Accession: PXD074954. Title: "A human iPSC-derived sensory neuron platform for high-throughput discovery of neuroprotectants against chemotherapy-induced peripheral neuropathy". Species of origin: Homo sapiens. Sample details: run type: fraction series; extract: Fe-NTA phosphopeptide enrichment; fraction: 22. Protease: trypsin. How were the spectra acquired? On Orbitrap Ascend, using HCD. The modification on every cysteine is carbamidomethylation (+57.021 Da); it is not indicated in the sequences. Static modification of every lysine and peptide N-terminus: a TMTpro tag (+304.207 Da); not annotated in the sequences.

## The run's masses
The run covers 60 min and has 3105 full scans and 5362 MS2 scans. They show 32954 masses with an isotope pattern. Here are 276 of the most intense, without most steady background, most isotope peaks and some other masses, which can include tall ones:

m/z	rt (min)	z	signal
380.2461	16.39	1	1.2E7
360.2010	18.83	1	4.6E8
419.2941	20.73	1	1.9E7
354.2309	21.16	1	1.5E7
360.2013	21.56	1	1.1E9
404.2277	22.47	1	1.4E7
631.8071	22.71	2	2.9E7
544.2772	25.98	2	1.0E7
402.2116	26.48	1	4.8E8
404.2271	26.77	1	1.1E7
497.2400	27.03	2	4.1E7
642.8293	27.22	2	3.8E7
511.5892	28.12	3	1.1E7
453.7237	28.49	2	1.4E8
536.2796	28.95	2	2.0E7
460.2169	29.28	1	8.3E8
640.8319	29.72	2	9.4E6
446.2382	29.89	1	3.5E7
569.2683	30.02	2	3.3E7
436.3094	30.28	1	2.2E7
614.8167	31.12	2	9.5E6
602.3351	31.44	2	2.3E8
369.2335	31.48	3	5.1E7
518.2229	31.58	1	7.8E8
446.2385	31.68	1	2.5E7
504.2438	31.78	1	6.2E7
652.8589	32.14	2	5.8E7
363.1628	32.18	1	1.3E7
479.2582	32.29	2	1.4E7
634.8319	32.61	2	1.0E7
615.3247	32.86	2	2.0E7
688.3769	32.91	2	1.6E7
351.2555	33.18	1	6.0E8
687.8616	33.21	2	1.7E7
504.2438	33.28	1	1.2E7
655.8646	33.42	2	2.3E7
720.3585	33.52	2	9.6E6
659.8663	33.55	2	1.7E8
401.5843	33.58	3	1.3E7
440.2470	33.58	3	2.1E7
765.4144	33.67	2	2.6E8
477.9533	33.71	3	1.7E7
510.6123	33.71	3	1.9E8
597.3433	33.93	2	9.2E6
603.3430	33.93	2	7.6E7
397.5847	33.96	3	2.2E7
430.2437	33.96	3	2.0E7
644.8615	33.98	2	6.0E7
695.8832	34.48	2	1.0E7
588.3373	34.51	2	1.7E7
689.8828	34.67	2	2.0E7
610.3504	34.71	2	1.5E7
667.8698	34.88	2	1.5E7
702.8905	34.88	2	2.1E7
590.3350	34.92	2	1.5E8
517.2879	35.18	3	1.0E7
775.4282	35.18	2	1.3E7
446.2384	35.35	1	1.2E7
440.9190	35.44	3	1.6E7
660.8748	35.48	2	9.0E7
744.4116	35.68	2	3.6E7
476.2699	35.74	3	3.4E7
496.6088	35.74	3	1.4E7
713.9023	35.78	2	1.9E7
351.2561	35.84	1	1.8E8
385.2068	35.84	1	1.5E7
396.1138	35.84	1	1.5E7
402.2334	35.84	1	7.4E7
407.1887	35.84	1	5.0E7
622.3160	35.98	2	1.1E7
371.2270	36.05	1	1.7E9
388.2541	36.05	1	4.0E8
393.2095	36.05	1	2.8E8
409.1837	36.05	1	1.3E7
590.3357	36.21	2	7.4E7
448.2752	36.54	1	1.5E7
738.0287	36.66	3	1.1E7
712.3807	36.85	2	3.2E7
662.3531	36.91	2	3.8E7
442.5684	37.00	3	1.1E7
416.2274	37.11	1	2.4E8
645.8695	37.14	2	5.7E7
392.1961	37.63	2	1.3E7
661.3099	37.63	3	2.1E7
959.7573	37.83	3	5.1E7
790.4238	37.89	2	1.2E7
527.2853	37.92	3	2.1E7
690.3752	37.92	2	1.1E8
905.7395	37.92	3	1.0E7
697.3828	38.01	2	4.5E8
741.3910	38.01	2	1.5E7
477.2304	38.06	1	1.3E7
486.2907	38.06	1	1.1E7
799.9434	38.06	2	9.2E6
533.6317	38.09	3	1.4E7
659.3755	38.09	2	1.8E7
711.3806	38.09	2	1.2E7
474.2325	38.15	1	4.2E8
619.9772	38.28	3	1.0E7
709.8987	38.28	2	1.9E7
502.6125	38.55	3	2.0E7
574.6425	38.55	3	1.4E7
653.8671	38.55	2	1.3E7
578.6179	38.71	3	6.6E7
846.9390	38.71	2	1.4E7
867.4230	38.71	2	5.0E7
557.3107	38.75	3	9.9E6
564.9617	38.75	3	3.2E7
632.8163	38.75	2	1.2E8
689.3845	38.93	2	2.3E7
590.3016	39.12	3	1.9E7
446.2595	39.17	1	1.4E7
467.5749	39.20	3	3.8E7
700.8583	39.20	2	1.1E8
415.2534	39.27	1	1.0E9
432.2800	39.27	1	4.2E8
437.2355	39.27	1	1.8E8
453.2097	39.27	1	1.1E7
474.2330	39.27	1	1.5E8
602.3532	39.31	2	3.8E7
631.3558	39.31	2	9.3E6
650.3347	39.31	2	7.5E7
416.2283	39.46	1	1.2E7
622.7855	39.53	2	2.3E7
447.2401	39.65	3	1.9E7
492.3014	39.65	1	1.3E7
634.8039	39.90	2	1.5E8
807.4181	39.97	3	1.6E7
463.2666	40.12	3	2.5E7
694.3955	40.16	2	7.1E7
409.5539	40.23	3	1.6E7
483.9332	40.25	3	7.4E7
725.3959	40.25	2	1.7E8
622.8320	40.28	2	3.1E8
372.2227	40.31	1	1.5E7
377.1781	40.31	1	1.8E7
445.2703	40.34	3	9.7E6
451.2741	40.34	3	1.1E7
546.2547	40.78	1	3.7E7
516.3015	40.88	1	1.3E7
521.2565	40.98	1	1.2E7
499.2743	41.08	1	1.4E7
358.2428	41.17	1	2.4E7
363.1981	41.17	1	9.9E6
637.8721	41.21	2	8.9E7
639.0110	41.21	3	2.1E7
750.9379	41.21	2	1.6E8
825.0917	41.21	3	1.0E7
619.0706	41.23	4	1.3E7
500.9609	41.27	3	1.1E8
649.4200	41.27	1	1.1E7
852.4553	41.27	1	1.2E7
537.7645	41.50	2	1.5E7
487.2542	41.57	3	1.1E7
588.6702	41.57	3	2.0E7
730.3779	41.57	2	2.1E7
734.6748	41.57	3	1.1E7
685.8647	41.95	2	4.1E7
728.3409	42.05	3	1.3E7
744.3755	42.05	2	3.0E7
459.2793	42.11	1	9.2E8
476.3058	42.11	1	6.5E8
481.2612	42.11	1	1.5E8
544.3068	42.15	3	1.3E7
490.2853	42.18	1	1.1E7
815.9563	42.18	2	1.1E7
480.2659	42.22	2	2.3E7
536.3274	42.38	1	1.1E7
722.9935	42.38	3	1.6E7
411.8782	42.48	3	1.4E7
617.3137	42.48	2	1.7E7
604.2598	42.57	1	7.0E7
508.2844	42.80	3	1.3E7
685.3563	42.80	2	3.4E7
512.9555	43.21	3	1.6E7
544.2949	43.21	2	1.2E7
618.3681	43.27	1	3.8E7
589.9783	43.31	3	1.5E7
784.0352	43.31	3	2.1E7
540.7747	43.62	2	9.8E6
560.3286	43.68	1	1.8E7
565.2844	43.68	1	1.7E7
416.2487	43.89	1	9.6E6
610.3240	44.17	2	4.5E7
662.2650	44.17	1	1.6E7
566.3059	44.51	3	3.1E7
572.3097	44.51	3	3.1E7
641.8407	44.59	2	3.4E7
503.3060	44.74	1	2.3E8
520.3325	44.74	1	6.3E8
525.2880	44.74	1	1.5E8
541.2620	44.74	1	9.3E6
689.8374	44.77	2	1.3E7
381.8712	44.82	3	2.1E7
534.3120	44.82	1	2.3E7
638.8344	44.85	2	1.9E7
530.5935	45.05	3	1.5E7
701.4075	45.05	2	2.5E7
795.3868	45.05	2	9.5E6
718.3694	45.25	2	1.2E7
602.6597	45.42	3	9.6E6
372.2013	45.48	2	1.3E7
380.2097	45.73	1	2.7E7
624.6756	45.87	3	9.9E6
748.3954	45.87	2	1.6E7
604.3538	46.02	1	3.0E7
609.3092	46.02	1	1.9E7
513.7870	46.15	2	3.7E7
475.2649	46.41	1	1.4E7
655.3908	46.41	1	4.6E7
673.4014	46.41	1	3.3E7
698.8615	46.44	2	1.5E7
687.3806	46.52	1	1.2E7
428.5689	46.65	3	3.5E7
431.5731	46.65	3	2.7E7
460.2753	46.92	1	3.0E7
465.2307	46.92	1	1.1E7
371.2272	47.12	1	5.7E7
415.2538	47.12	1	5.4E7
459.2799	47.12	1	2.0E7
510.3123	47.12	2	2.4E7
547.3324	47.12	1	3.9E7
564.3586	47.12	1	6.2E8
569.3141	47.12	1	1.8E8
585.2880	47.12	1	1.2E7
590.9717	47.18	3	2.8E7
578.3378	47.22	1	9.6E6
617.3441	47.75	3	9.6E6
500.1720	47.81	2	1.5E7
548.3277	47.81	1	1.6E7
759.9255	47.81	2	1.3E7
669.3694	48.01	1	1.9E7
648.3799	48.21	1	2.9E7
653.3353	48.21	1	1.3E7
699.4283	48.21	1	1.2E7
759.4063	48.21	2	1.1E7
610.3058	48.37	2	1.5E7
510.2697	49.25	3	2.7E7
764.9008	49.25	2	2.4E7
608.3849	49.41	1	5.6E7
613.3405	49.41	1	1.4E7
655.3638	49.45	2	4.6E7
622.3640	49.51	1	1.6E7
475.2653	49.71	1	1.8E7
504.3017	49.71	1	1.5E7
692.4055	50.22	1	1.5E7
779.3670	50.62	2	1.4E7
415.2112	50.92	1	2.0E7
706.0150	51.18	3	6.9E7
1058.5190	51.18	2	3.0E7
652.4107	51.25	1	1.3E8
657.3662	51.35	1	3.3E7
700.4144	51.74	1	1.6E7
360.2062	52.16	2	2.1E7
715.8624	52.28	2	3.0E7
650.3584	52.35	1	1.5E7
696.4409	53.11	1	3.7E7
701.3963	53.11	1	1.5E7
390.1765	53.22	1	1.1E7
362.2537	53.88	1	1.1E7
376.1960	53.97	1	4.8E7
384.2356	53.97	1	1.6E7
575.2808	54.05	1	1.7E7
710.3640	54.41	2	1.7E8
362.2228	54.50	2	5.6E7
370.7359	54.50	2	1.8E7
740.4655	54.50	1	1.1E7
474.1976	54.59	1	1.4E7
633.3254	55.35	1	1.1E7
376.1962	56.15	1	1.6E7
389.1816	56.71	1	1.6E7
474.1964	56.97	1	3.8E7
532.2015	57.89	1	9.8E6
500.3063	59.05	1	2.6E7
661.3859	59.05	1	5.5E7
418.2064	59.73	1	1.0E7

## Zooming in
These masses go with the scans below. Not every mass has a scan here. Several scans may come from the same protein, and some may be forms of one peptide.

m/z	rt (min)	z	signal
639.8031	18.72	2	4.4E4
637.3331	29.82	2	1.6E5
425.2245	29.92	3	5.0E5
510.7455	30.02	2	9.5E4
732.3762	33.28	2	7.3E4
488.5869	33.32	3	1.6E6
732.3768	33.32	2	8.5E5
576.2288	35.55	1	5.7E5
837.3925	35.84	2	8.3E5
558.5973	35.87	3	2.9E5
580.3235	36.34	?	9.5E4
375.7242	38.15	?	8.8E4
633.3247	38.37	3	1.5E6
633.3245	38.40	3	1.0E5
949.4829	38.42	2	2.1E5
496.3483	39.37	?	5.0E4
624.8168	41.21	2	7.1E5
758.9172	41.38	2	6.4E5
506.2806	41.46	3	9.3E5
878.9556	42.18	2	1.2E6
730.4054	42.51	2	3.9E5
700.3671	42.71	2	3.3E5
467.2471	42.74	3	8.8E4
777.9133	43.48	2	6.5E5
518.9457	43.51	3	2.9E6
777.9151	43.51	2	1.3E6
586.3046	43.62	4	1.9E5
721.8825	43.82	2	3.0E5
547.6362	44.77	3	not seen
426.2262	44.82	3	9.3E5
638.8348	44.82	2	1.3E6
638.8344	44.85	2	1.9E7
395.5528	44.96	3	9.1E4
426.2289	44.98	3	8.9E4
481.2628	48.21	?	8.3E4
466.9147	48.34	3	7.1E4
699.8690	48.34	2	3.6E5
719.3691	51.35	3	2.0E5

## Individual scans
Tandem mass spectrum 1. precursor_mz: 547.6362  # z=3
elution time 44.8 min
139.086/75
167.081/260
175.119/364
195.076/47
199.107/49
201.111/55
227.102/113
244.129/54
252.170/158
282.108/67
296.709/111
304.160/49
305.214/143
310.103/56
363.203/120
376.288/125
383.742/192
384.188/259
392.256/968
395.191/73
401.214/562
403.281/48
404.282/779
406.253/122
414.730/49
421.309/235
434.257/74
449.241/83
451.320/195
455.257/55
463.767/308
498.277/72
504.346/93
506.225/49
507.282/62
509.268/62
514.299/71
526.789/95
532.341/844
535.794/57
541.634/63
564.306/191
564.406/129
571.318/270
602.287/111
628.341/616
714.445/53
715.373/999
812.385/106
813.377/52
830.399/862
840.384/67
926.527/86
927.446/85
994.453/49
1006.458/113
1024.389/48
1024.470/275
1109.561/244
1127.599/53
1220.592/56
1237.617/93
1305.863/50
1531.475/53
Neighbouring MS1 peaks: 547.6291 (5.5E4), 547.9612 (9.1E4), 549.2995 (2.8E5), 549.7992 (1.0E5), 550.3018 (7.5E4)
Leading candidate: VQIS[Dehydrated]PDSGGLPER
Confidence: 85%
Protein: Far upstream element-binding protein 2 (KHSRP, Q92945)
Peak identities: int S[Dehydrated]P-CO (139.09), int S[Dehydrated]P (167.08), y_1+ (175.12), int PE-CO (199.11), y_3++ (201.11), int PE (227.10), int S[Dehydrated]PD (282.11), y_2+ (304.16), tag ion (305.21), a_1+ (376.29), y_3-NH3+ (384.19), int IS[Dehydrated]PD (395.19), y_3+ (401.21), b_1+ (404.28), a_2+ (504.35), y_4+ (514.30), b_2+ (532.34), parent-H2O+++ (541.63), y_5+ (571.32), y_6+ (628.34), b_4+ (714.45), y_7+ (715.37), y_8-H2O+ (812.39), y_8-NH3+ (813.38), y_8+ (830.40), b_6+ (926.53), y_9+ (927.45), y_11+ (1109.56), b_9+ (1127.60), y_12-NH3+ (1220.59), y_12+ (1237.62)

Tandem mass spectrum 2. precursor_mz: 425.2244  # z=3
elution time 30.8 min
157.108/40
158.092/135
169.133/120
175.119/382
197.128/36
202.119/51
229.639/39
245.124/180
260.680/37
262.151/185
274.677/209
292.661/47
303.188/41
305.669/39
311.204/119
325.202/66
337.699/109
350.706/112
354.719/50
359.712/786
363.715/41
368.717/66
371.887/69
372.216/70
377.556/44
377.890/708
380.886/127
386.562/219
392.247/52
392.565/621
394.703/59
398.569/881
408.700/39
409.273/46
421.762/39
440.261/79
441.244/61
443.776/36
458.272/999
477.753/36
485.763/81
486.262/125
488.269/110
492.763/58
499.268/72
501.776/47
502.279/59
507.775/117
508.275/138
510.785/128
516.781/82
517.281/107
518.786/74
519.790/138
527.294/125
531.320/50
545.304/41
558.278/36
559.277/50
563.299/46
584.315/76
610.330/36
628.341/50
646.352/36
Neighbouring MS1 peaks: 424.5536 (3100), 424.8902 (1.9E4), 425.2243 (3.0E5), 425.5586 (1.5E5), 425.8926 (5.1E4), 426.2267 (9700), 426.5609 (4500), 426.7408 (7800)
Leading candidate: SRTS[Phospho]PVSR
Confidence: 95%
Protein: Serine/arginine repetitive matrix protein 2 (SRRM2, Q9UQ35)
Peak identities: y_1-H2O+ (157.11), y_1-NH3+ (158.09), int PV-CO (169.13), y_1+ (175.12), int PV (197.13), y_4++ (229.64), y_2-NH3+ (245.12), y_2+ (262.15), b_2++ (274.68), b_3++ (325.20), b_4-H3PO4++ (359.71), b_1+ (392.25), parent-H3PO4+++ (392.57), b_4++ (408.70), y_4-H2O+ (440.26), y_4-NH3+ (441.24), y_4+ (458.27), y_5-H3PO4+ (527.29), b_2-NH3+ (531.32), y_6-H3PO4+ (628.34)

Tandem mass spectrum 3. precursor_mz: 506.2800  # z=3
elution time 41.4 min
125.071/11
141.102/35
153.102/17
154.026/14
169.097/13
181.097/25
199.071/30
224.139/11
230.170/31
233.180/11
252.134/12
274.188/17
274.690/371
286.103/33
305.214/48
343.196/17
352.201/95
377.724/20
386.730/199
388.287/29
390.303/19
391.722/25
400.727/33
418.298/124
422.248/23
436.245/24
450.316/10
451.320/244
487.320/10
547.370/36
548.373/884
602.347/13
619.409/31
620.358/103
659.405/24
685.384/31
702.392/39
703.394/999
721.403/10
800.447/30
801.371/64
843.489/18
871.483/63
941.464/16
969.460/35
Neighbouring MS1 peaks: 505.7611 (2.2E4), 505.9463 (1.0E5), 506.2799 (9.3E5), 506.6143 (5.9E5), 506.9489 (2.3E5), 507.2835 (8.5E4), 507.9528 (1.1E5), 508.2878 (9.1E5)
Leading candidate: LSDT[Phospho]PAPK
Confidence: 98%
Protein: INO80 complex subunit E (INO80E, Q8NBZ0)
Peak identities: int PA-CO (141.10), int PA (169.10), y_2++ (274.69), tag ion (305.21), a_1+ (390.30), b_1+ (418.30), y_1+ (451.32), b_2-H2O+ (487.32), y_2+ (548.37), b_3-H2O+ (602.35), y_3+ (619.41), b_3+ (620.36), b_4-H3PO4+ (703.39), b_5-H3PO4+ (800.45), b_4+ (801.37), b_6-H3PO4+ (871.48), a_6+ (941.46), b_6+ (969.46)

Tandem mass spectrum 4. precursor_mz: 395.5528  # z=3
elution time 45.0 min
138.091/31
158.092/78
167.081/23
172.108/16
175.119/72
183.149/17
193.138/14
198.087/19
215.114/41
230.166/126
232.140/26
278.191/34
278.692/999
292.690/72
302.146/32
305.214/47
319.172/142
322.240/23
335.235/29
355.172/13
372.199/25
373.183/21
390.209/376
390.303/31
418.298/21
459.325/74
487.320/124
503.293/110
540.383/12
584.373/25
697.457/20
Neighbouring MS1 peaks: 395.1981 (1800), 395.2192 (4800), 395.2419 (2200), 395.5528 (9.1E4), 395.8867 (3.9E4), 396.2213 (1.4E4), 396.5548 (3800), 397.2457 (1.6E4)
Leading candidate: no reliable match

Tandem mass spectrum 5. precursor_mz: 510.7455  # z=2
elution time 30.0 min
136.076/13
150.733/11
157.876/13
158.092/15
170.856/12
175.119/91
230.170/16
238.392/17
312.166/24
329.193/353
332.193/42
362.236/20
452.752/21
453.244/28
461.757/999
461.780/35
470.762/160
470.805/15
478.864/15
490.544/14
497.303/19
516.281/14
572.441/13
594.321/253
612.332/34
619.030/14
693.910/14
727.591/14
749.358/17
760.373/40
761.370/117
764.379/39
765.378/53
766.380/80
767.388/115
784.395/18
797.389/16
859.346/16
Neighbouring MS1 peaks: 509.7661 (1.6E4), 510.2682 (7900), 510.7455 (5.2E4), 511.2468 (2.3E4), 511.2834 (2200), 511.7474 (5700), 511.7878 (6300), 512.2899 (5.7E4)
Leading candidate: no peptide assigned

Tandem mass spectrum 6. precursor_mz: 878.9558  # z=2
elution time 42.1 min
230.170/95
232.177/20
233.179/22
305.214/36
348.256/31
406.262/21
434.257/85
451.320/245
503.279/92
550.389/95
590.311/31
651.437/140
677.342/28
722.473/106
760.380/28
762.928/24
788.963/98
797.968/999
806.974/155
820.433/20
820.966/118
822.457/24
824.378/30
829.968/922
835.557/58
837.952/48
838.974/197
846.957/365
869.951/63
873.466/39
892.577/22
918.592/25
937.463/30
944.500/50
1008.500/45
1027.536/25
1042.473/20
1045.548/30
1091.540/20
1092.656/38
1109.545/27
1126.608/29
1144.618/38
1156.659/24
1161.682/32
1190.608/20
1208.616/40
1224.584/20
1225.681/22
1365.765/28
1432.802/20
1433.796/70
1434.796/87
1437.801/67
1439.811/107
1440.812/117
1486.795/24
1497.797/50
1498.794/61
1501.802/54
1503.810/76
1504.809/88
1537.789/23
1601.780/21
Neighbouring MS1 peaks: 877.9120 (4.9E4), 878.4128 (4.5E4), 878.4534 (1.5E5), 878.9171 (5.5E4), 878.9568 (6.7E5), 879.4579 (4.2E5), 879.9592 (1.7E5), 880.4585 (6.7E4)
Leading candidate: ES[Phospho]SSM[Oxidation]LATVK
Confidence: 95%
Protein: Protein ITPRID2 (ITPRID2, P28290)
Peak identities: tag ion (305.21), a_1+ (406.26), b_1+ (434.26), y_1+ (451.32), b_2-H3PO4+ (503.28), y_2+ (550.39), b_3-H3PO4+ (590.31), y_3+ (651.44), b_4-H3PO4+ (677.34), y_4+ (722.47), b_5-H3PO4+ (824.38), parent-H3PO4++ (829.97), y_5+ (835.56), parent-CH4SO++ (846.96), parent-H2O++ (869.95), y_6-CH4SO+ (918.59), b_6-H3PO4+ (937.46), b_7-H3PO4+ (1008.50), b_7-CH4SO+ (1042.47), y_8-CH4SO+ (1092.66), b_8-H3PO4+ (1109.55), y_8+ (1156.66), b_9-H3PO4+ (1208.62), y_9-H3PO4+ (1225.68)

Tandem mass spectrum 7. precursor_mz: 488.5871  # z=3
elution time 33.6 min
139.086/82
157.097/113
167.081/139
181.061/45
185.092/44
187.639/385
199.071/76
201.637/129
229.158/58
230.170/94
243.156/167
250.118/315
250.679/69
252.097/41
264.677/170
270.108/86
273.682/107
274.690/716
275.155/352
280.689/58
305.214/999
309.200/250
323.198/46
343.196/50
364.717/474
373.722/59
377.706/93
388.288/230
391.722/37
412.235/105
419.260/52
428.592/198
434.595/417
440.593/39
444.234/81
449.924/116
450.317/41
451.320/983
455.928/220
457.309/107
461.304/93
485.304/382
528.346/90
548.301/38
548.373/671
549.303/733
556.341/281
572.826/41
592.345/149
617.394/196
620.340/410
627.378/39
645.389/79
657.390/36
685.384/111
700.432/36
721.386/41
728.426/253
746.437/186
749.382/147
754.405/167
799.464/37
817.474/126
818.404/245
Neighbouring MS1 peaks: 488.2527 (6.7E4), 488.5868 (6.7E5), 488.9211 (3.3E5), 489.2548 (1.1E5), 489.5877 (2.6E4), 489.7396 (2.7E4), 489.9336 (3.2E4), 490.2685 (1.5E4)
Leading candidate: PM[Oxidation]AES[Phospho]PK
Confidence: 99%
Protein: Zinc fingers and homeoboxes protein 2 (ZHX2, Q9Y6X8)
Peak identities: y_2++ (274.69), tag ion (305.21), y_3-H3PO4++ (309.20), y_4-H3PO4++ (373.72), y_1+ (451.32), parent-H3PO4+++ (455.93), b_2-CH4SO+ (485.30), y_2+ (548.37), b_2+ (549.30), b_3-CH4SO+ (556.34), a_3+ (592.35), y_3-H3PO4+ (617.39), b_3+ (620.34), b_4-CH4SO+ (685.38), a_4+ (721.39), y_4-H3PO4+ (746.44), b_4+ (749.38), y_5-H3PO4+ (817.47), b_5-H3PO4+ (818.40)

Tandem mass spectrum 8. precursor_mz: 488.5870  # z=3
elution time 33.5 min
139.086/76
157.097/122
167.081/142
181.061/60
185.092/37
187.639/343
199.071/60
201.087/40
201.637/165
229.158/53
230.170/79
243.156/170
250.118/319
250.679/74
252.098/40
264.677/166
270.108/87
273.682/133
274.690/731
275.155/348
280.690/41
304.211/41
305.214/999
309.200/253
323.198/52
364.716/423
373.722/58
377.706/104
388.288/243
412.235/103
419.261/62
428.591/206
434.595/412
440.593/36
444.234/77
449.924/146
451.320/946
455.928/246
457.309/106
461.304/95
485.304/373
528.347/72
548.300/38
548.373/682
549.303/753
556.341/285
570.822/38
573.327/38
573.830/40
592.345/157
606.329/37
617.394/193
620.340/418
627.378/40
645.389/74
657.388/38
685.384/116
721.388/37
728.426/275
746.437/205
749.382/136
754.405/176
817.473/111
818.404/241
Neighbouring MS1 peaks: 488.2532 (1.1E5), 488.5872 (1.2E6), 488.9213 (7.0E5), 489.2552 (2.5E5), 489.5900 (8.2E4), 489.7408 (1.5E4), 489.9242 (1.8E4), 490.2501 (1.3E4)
Same precursor as scan 7 and at about the same time. Shared peaks include that scan's b_2+, b_3+, b_4+, y_1+, y_2+ and y_2++.
Leading candidate: PM[Oxidation]AES[Phospho]PK
Confidence: 99%
Protein: Zinc fingers and homeoboxes protein 2 (ZHX2, Q9Y6X8)
Peak identities: int AE (201.09), y_2++ (274.69), tag ion (305.21), y_3-H3PO4++ (309.20), y_4-H3PO4++ (373.72), y_1+ (451.32), parent-H3PO4+++ (455.93), b_2-CH4SO+ (485.30), y_2+ (548.37), b_2+ (549.30), b_3-CH4SO+ (556.34), a_3+ (592.35), y_3-H3PO4+ (617.39), b_3+ (620.34), b_4-CH4SO+ (685.38), a_4+ (721.39), y_4-H3PO4+ (746.44), b_4+ (749.38), y_5-H3PO4+ (817.47), b_5-H3PO4+ (818.40)

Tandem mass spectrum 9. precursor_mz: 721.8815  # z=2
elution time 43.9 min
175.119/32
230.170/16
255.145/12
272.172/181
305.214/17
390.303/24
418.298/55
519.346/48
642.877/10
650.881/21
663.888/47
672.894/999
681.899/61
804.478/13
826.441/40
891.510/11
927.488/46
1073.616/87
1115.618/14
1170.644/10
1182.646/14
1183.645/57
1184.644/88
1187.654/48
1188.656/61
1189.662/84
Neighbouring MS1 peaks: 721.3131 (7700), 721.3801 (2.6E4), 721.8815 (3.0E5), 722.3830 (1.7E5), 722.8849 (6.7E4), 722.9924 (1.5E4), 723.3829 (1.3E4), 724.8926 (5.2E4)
Leading candidate: ITPSTSLS[Phospho]PR
Confidence: 99%
Protein: YLP motif-containing protein 1 (YLPM1, P49750)
Peak identities: y_1+ (175.12), y_2-NH3+ (255.15), y_2+ (272.17), tag ion (305.21), a_1+ (390.30), b_1+ (418.30), b_2+ (519.35), parent-H3PO4++ (672.89), b_5+ (804.48), y_8-H3PO4+ (826.44), b_6+ (891.51), y_9-H3PO4+ (927.49), b_8-H3PO4+ (1073.62)

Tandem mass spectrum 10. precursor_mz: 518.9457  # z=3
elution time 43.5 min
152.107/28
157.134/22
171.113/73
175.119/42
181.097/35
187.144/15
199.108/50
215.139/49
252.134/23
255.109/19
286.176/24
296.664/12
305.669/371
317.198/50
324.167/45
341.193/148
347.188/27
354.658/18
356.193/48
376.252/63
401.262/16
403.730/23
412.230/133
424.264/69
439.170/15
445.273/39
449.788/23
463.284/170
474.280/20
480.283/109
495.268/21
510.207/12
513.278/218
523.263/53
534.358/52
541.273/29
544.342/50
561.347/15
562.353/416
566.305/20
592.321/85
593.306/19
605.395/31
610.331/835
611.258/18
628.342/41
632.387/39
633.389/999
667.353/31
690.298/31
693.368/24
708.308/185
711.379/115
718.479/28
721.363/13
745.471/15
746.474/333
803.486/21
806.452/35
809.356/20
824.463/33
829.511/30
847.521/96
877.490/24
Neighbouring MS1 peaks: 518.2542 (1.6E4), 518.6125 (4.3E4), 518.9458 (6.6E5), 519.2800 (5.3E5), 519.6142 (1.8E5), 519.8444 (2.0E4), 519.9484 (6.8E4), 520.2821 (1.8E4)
Leading candidate: ASVALTPTAPS[Phospho]R
Confidence: 99%
Protein: Protein ITPRID2 (ITPRID2, P28290)
Peak identities: int VA (171.11), y_1+ (175.12), int TP-H2O (181.10), int LT-CO (187.14), int TP (199.11), int LT (215.14), int ALT (286.18), y_6-H3PO4++ (305.67), y_3-H3PO4+ (341.19), y_6++ (354.66), y_7-H3PO4++ (356.19), b_1+ (376.25), y_4-H3PO4+ (412.23), y_3+ (439.17), b_2-H2O+ (445.27), b_2+ (463.28), y_4+ (510.21), a_3+ (534.36), b_3-H2O+ (544.34), b_3+ (562.35), a_4+ (605.40), y_6-H3PO4+ (610.33), y_5+ (611.26), b_4+ (633.39), y_6-H2O+ (690.30), y_6+ (708.31), y_7-H3PO4+ (711.38), a_5+ (718.48), b_5+ (746.47), y_7+ (809.36), y_8-H3PO4+ (824.46), b_6-H2O+ (829.51), b_6+ (847.52)

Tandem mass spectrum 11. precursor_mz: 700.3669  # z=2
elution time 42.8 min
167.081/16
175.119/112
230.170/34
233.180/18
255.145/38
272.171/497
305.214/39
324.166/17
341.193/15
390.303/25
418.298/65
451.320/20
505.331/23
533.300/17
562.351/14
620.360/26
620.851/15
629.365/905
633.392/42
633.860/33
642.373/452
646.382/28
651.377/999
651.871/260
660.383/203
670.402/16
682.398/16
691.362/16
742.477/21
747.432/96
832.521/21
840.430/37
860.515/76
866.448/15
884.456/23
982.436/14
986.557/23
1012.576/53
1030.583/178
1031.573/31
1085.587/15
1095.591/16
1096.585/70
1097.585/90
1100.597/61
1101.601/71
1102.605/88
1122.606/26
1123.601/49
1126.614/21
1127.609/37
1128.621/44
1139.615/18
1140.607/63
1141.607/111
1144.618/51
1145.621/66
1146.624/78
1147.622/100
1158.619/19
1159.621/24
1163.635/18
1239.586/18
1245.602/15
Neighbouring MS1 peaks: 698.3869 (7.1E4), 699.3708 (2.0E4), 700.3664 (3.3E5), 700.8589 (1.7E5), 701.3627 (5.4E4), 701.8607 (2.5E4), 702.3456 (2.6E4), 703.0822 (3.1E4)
Leading candidate: LSGANLTS[Phospho]PR
Confidence: 98%
Protein: Serine/arginine repetitive matrix protein 2 (SRRM2, Q9UQ35)
Peak identities: y_1+ (175.12), y_2-NH3+ (255.15), y_2+ (272.17), tag ion (305.21), y_3-H3PO4+ (341.19), a_1+ (390.30), b_1+ (418.30), b_2+ (505.33), b_3+ (562.35), b_4+ (633.39), parent-H3PO4++ (651.38), parent-H2O++ (691.36), b_5+ (747.43), a_6+ (832.52), b_6+ (860.52), y_9-H3PO4+ (884.46), y_9+ (982.44), b_8-H3PO4+ (1030.58)

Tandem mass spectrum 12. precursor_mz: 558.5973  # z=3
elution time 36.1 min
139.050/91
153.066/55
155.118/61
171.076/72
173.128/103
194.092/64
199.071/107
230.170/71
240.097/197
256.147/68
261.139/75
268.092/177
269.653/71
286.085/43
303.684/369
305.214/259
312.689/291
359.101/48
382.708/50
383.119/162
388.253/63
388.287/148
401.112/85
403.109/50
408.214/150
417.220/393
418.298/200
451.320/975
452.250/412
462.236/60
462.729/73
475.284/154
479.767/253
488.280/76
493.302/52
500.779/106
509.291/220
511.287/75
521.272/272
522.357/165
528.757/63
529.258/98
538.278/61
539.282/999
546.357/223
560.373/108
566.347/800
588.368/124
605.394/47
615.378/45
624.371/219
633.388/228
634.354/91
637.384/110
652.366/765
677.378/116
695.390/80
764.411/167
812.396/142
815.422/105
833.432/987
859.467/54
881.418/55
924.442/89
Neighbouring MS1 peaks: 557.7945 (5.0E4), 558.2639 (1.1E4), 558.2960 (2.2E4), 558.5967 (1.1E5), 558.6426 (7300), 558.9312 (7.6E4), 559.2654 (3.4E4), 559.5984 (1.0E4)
Leading candidate: M[Oxidation]SICS[Phospho]EDK
Confidence: 99%
Protein: Kinase D-interacting substrate of 220 kDa (KIDINS220, Q9ULH0)
Peak identities: tag ion (305.21), y_4-H3PO4++ (382.71), y_1+ (451.32), b_1+ (452.25), y_5-H3PO4++ (462.73), b_2-CH4SO+ (475.28), a_2+ (511.29), b_2-H2O+ (521.27), b_2+ (539.28), y_2+ (566.35), b_3-CH4SO+ (588.37), a_3+ (624.37), b_3-H2O+ (634.35), b_3+ (652.37), y_3-H2O+ (677.38), y_3+ (695.39), y_4-H3PO4+ (764.41), b_4+ (812.40), b_5-H3PO4+ (881.42), y_5-H3PO4+ (924.44)

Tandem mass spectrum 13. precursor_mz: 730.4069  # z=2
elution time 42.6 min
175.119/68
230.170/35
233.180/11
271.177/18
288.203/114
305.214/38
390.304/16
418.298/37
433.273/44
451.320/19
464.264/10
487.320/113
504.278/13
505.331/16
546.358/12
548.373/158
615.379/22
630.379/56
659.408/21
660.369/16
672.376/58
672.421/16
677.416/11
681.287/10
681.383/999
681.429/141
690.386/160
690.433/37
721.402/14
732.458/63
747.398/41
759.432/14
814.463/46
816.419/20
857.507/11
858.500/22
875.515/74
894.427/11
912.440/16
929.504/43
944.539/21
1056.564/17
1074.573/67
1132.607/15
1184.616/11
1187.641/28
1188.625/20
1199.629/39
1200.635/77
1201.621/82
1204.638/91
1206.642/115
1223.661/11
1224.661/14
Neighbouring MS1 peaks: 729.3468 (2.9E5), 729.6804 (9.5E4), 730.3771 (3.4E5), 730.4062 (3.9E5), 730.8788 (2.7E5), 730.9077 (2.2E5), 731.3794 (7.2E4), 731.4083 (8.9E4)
Leading candidate: LS[Phospho]PTEPK
Confidence: 95%
Protein: Secretory carrier-associated membrane protein 3 (SCAMP3, O14828)
Peak identities: tag ion (305.21), a_1+ (390.30), b_1+ (418.30), y_1+ (451.32), b_2-H3PO4+ (487.32), y_2+ (548.37), y_3-H2O+ (659.41), y_3+ (677.42), parent-H2O++ (721.40), b_5-H3PO4+ (814.46), y_5-H2O+ (857.51), y_5+ (875.52), b_5-H2O+ (894.43), b_5+ (912.44), y_6-H3PO4+ (944.54)

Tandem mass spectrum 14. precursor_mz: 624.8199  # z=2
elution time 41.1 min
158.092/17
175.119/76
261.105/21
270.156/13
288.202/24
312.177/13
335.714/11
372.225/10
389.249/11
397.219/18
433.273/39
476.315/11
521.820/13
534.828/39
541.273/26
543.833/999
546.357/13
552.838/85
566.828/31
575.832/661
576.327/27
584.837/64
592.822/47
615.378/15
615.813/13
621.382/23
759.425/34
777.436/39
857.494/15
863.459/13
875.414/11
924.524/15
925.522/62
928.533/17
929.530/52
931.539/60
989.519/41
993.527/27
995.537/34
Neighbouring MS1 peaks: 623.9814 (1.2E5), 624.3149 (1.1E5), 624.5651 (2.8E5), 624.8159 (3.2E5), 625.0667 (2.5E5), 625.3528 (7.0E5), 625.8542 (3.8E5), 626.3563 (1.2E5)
Leading candidate: QLS[Phospho]M[Oxidation]TLR
Confidence: 99%
Protein: Cyclin-dependent kinase 16 (CDK16, Q00536)
Peak identities: y_1-NH3+ (158.09), y_1+ (175.12), y_2+ (288.20), y_3-NH3+ (372.23), y_3+ (389.25), b_1+ (433.27), b_2+ (546.36), parent-H3PO4++ (575.83), parent-CH4SO++ (592.82), b_3-H3PO4+ (615.38), parent-H2O++ (615.81), b_5-H3PO4+ (863.46)

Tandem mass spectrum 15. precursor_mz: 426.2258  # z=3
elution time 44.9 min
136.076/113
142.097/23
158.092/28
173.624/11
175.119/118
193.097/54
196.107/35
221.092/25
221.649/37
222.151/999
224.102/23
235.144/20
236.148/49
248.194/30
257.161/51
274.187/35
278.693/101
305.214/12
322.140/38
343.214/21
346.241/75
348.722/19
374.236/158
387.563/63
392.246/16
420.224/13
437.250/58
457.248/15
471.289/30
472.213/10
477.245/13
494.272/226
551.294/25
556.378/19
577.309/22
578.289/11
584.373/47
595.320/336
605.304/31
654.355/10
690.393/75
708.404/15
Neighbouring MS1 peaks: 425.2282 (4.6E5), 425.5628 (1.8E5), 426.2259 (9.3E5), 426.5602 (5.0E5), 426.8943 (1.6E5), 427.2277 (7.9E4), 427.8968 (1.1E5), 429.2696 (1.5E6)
Leading candidate: S[Phospho]PLTGYVR
Confidence: 99%
Protein: High mobility group protein 20A (HMG20A, Q9NP66)
Peak identities: imm(Y) (136.08), y_1-NH3+ (158.09), y_1+ (175.12), y_2-NH3+ (257.16), y_2+ (274.19), tag ion (305.21), int TGY (322.14), parent-H2O+++ (420.22), y_3+ (437.25), b_2-H3PO4+ (471.29), b_1+ (472.21), y_4-NH3+ (477.25), y_4+ (494.27), y_5-H2O+ (577.31), y_5-NH3+ (578.29), b_3-H3PO4+ (584.37), y_5+ (595.32), a_3+ (654.36), y_6-H2O+ (690.39), y_6+ (708.40)

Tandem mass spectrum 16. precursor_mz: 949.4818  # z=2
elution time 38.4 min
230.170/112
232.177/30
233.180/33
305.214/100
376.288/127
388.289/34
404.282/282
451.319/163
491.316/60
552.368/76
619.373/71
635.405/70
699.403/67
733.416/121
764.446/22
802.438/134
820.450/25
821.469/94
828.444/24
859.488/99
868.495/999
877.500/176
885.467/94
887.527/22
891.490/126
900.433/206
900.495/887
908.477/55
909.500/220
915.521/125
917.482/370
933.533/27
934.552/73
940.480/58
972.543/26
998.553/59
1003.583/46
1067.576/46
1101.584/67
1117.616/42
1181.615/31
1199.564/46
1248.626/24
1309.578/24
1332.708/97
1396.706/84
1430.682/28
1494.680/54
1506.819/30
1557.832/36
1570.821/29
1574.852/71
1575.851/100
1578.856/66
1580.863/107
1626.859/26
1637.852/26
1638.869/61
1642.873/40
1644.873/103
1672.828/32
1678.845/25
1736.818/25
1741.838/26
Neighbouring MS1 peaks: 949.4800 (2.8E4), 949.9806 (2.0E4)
Leading candidate: VSQNS[Phospho]LGEM[Oxidation]TK
Confidence: 99%
Protein: Kinase D-interacting substrate of 220 kDa (KIDINS220, Q9ULH0)
Peak identities: tag ion (305.21), a_1+ (376.29), b_1+ (404.28), y_1+ (451.32), b_2+ (491.32), y_2+ (552.37), b_3+ (619.37), y_3-CH4SO+ (635.41), y_3+ (699.40), b_4+ (733.42), y_4-CH4SO+ (764.45), b_5-H3PO4+ (802.44), y_5-CH4SO+ (821.47), y_4+ (828.44), y_5+ (885.47), parent-H3PO4++ (900.50), b_6-H3PO4+ (915.52), parent-CH4SO++ (917.48), y_6-CH4SO+ (934.55), parent-H2O++ (940.48), b_7-H3PO4+ (972.54), y_6+ (998.55), y_7-H3PO4+ (1067.58), b_8-H3PO4+ (1101.58), y_8-H3PO4+ (1181.62), b_8+ (1199.56), b_9-H3PO4+ (1248.63), y_10-H3PO4+ (1396.71), y_10-CH4SO+ (1430.68), y_10+ (1494.68)

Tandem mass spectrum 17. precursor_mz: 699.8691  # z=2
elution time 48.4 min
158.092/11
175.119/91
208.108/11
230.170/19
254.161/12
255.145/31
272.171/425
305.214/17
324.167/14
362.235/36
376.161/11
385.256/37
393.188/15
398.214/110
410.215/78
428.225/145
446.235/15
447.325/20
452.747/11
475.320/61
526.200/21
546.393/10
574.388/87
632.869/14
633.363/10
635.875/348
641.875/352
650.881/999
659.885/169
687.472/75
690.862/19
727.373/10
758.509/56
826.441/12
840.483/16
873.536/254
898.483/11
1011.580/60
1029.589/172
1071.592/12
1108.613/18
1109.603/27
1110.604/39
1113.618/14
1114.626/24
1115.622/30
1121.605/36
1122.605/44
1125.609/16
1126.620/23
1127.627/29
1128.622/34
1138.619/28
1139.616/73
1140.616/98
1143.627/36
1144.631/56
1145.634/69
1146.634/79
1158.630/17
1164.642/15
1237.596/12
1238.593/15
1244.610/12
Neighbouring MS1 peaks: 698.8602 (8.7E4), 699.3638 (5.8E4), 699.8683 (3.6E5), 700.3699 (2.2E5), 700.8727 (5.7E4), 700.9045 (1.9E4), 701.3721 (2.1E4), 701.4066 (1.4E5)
Leading candidate: GLVLADSS[Phospho]PR
Confidence: 98%
Protein: Junctional cadherin 5-associated protein (JCAD, Q9P266)
Peak identities: y_1-NH3+ (158.09), y_1+ (175.12), y_2-H2O+ (254.16), y_2-NH3+ (255.15), y_2+ (272.17), tag ion (305.21), b_1+ (362.24), y_4-H3PO4+ (428.23), a_2+ (447.33), b_2+ (475.32), y_4+ (526.20), a_3+ (546.39), b_3+ (574.39), parent-H3PO4++ (650.88), b_4+ (687.47), parent-H2O++ (690.86), y_7-H3PO4+ (727.37), b_5+ (758.51), y_8-H3PO4+ (826.44), b_6+ (873.54), b_8-H3PO4+ (1029.59)

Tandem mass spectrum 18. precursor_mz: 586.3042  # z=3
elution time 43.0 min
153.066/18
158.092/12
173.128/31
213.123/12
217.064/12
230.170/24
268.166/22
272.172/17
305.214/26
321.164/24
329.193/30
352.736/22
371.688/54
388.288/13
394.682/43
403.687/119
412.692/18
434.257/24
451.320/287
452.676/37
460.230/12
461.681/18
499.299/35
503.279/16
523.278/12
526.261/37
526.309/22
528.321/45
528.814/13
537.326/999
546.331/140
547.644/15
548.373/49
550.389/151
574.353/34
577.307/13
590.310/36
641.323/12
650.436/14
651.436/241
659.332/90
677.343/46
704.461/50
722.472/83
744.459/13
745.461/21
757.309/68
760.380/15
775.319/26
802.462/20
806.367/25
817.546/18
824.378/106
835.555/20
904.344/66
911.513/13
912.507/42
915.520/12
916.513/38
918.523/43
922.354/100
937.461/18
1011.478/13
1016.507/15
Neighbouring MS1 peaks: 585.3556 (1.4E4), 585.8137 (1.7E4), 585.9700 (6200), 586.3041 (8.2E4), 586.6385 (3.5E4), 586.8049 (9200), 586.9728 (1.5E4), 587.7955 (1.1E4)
The same neutral mass as scan 6, in a different charge state. Recurring here: scan 6's b_1+, y_1+, y_2+, y_3+, y_4+ and y_5+.
Leading candidate: ES[Phospho]SSM[Oxidation]LATVK
Confidence: 85%
Not ruled out: ESS[Phospho]SM[Oxidation]LATVK, probability 10%
Protein: Protein ITPRID2 (ITPRID2, P28290)
Peak identities (best match): tag ion (305.21), y_4-H2O++ (352.74), b_1+ (434.26), y_1+ (451.32), b_2-H3PO4+ (503.28), y_7-H2O++ (526.31), y_2+ (550.39), b_3-H3PO4+ (590.31), y_3+ (651.44), b_4-H3PO4+ (677.34), y_4-H2O+ (704.46), y_4+ (722.47), b_4-H2O+ (757.31), b_4+ (775.32), y_5-H2O+ (817.55), b_5-H3PO4+ (824.38), y_5+ (835.56), b_5-H2O+ (904.34), b_5+ (922.35), b_6-H3PO4+ (937.46)

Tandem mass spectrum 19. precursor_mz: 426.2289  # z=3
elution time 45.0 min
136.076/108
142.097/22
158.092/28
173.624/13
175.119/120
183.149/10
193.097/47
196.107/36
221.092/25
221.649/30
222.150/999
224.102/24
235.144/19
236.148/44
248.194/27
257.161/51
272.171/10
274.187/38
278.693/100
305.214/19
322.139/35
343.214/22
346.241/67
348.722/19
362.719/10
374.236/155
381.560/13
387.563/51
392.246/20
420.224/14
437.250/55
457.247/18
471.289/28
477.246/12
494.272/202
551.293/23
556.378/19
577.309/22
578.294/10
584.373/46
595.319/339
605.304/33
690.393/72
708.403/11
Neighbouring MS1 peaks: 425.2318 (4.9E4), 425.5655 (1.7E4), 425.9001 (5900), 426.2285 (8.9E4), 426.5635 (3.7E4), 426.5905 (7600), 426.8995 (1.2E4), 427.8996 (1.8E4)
Same precursor as scan 15 and at about the same time. Recurring here: scan 15's y_1+, y_2+, y_3+, y_4+, y_5+ and y_6+.
Leading candidate: S[Phospho]PLTGYVR
Confidence: 90%
Protein: High mobility group protein 20A (HMG20A, Q9NP66)
Peak identities: imm(Y) (136.08), y_1-NH3+ (158.09), y_1+ (175.12), y_2-NH3+ (257.16), y_2+ (274.19), tag ion (305.21), int TGY (322.14), parent-H2O+++ (420.22), y_3+ (437.25), b_2-H3PO4+ (471.29), y_4-NH3+ (477.25), y_4+ (494.27), y_5-H2O+ (577.31), y_5-NH3+ (578.29), b_3-H3PO4+ (584.37), y_5+ (595.32), y_6-H2O+ (690.39), y_6+ (708.40)

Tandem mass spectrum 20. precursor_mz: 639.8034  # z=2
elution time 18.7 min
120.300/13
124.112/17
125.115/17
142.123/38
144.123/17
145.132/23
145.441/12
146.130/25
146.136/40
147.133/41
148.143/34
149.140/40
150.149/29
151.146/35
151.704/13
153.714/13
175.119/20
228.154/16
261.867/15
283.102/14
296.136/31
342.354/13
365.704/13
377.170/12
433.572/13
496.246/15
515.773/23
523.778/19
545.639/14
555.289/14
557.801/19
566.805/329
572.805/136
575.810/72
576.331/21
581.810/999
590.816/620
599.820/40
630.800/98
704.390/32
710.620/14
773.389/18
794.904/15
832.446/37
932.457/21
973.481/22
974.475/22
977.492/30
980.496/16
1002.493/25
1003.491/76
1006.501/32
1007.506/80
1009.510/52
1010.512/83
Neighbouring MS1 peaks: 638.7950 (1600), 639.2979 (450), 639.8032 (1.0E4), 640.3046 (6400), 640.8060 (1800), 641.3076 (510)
Leading candidate: none found

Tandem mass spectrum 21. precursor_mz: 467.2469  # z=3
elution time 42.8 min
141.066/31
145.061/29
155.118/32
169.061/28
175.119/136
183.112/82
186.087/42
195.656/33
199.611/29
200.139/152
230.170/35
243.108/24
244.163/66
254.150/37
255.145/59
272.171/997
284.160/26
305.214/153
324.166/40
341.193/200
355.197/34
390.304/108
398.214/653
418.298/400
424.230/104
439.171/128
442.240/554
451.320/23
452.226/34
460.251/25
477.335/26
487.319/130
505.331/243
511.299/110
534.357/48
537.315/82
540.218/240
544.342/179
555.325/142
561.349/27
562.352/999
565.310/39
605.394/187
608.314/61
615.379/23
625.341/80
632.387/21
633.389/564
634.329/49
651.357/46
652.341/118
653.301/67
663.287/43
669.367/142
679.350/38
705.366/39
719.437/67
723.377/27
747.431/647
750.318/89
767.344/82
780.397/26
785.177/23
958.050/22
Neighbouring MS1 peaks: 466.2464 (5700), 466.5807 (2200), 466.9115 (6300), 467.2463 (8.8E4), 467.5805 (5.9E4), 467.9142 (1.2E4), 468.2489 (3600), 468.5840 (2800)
The same neutral mass as scan 11, in a different charge state and at about the same time. Recurring here: that scan's b_1+, b_2+, b_3+, b_4+, b_5+, y_1+ and y_2+.
Leading candidate: LSGANLTS[Phospho]PR
Confidence: 99%
Protein: Serine/arginine repetitive matrix protein 2 (SRRM2, Q9UQ35)
Peak identities: int SG (145.06), y_1+ (175.12), int AN (186.09), int GAN (243.11), y_2-NH3+ (255.15), y_2+ (272.17), tag ion (305.21), y_3-H3PO4+ (341.19), a_1+ (390.30), b_1+ (418.30), y_3+ (439.17), y_4-H3PO4+ (442.24), a_2+ (477.34), b_2-H2O+ (487.32), b_2+ (505.33), a_3+ (534.36), y_4+ (540.22), b_3-H2O+ (544.34), y_5-H3PO4+ (555.33), b_3+ (562.35), a_4+ (605.39), b_4-H2O+ (615.38), b_4+ (633.39), y_5+ (653.30), y_6-H3PO4+ (669.37), a_5+ (719.44), b_5+ (747.43), y_6-NH3+ (750.32), y_6+ (767.34)

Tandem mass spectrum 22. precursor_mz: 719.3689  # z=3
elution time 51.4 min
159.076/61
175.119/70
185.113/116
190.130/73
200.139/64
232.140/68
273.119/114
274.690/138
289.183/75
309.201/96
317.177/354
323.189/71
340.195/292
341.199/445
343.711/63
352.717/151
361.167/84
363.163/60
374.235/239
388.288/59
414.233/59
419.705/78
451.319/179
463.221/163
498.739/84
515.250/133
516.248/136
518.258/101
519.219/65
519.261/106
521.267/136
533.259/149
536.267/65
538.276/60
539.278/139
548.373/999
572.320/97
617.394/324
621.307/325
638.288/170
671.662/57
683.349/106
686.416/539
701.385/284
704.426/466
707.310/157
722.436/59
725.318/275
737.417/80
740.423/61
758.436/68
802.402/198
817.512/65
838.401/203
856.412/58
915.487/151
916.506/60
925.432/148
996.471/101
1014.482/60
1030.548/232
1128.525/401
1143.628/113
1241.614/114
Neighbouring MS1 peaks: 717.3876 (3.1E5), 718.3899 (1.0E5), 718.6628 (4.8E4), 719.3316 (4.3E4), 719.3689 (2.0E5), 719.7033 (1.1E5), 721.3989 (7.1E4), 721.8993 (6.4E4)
Leading candidate: S[Phospho]PSSLSANIISS[Phospho]PK
Confidence: 98%
Protein: Ubiquitin carboxyl-terminal hydrolase 32 (USP32, Q8NFA0)
Peak identities: int SA (159.08), int SAN (273.12), y_2++ (274.69), y_3-H3PO4++ (309.20), y_4-H3PO4++ (352.72), y_1+ (451.32), y_2+ (548.37), y_3-H3PO4+ (617.39), b_3-H2O+ (638.29), y_4-H3PO4+ (704.43), b_4-H2O+ (725.32), b_5-H3PO4+ (758.44), y_4+ (802.40), y_5-H3PO4+ (817.51), b_5-H2O+ (838.40), b_5+ (856.41), y_5+ (915.49), b_7-H3PO4+ (916.51), b_6-H2O+ (925.43), b_7-H2O+ (996.47), b_7+ (1014.48), b_8-H3PO4+ (1030.55), b_8+ (1128.53), b_9-H3PO4+ (1143.63), b_9+ (1241.61)

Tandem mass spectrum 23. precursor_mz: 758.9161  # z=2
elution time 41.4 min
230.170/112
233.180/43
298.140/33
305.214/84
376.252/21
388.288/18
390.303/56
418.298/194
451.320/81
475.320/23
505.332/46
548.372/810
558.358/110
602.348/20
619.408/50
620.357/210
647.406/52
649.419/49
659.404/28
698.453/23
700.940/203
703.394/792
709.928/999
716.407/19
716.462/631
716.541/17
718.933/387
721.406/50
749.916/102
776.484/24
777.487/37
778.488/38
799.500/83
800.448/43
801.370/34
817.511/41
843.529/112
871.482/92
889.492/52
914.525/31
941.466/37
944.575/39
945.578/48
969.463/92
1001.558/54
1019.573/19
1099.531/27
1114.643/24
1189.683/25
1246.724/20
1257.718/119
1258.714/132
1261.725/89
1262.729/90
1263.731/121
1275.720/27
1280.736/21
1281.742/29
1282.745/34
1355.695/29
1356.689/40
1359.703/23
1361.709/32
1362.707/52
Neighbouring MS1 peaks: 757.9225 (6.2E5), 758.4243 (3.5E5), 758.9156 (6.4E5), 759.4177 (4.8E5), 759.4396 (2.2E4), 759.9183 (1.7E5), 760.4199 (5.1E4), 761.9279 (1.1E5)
The same neutral mass as scan 3, in a different charge state and at about the same time. Shared peaks include that scan's b_1+, b_3+, b_4+, b_6+, y_1+, y_2+ and y_3+.
Leading candidate: LSDT[Phospho]PAPK
Confidence: 99%
Protein: INO80 complex subunit E (INO80E, Q8NBZ0)
Peak identities: tag ion (305.21), a_1+ (390.30), b_1+ (418.30), y_1+ (451.32), b_2+ (505.33), y_2+ (548.37), b_3-H2O+ (602.35), y_3+ (619.41), b_3+ (620.36), y_4-H2O+ (698.45), b_4-H3PO4+ (703.39), parent-H3PO4++ (709.93), y_4+ (716.46), parent-H2O++ (749.92), y_5-H3PO4+ (799.50), b_5-H3PO4+ (800.45), b_4+ (801.37), b_6-H3PO4+ (871.48), y_6-H3PO4+ (914.53), a_6+ (941.47), b_6+ (969.46), y_7-H3PO4+ (1001.56), y_7+ (1099.53)

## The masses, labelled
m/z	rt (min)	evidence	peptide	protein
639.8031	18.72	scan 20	unassigned	-
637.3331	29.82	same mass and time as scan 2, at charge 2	SRTS[Phospho]PVSR	SRRM2
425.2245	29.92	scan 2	SRTS[Phospho]PVSR	SRRM2
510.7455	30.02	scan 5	unassigned	-
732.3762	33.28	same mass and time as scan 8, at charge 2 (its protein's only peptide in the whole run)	PM[Oxidation]AES[Phospho]PK	ZHX2 (rests on one peptide)
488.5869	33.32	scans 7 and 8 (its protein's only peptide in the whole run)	PM[Oxidation]AES[Phospho]PK	ZHX2 (rests on one peptide)
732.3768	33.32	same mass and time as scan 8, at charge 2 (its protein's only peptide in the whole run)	PM[Oxidation]AES[Phospho]PK	ZHX2 (rests on one peptide)
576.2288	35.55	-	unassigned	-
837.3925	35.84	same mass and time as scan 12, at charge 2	M[Oxidation]SICS[Phospho]EDK	KIDINS220
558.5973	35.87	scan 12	M[Oxidation]SICS[Phospho]EDK	KIDINS220
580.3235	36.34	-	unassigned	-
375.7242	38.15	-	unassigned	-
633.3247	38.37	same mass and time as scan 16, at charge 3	VSQNS[Phospho]LGEM[Oxidation]TK	KIDINS220
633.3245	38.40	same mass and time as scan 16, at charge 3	VSQNS[Phospho]LGEM[Oxidation]TK	KIDINS220
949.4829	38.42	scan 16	VSQNS[Phospho]LGEM[Oxidation]TK	KIDINS220
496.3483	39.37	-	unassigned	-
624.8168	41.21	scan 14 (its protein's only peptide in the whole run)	QLS[Phospho]M[Oxidation]TLR	CDK16 (rests on one peptide)
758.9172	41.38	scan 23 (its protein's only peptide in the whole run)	LSDT[Phospho]PAPK	INO80E (rests on one peptide)
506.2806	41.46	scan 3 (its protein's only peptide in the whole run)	LSDT[Phospho]PAPK	INO80E (rests on one peptide)
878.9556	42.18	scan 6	ES[Phospho]SSM[Oxidation]LATVK	ITPRID2
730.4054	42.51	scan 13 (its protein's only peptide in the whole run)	LS[Phospho]PTEPK	SCAMP3 (rests on one peptide)
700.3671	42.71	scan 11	LSGANLTS[Phospho]PR	SRRM2
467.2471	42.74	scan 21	LSGANLTS[Phospho]PR	SRRM2
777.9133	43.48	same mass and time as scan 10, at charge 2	ASVALTPTAPS[Phospho]R	ITPRID2
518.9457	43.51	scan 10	ASVALTPTAPS[Phospho]R	ITPRID2
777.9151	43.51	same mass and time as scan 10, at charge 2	ASVALTPTAPS[Phospho]R	ITPRID2
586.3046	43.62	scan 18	ES[Phospho]SSM[Oxidation]LATVK (site uncertain)	ITPRID2
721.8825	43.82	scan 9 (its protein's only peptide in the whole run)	ITPSTSLS[Phospho]PR	YLPM1 (rests on one peptide)
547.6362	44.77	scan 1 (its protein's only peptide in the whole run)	VQIS[Dehydrated]PDSGGLPER	KHSRP (rests on one peptide)
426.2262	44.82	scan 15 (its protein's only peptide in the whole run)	S[Phospho]PLTGYVR	HMG20A (rests on one peptide)
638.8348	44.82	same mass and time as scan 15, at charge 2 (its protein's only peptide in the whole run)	S[Phospho]PLTGYVR	HMG20A (rests on one peptide)
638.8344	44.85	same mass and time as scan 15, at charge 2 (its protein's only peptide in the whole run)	S[Phospho]PLTGYVR	HMG20A (rests on one peptide)
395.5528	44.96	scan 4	unassigned	-
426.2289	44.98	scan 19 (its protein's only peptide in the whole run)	S[Phospho]PLTGYVR	HMG20A (rests on one peptide)
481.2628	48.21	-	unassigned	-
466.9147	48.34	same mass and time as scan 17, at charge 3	GLVLADSS[Phospho]PR	JCAD
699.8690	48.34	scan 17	GLVLADSS[Phospho]PR	JCAD
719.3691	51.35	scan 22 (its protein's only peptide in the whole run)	S[Phospho]PSSLSANIISS[Phospho]PK	USP32 (rests on one peptide)

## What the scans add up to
- Scans 2, 11 and 21: 2 peptides of Serine/arginine repetitive matrix protein 2 (SRRM2, Q9UQ35). These scans cover residues 1890-1897 and 2375-2384 of its 2752 residues.
- Scans 6, 10 and 18: 2 peptides of Protein ITPRID2 (ITPRID2, P28290). These scans cover residues 351-360 and 1151-1162 of its 1259 residues.
- Scans 12 and 16: 2 peptides of Kinase D-interacting substrate of 220 kDa (KIDINS220, Q9ULH0). These scans cover residues 881-891 and 1643-1650 of its 1771 residues.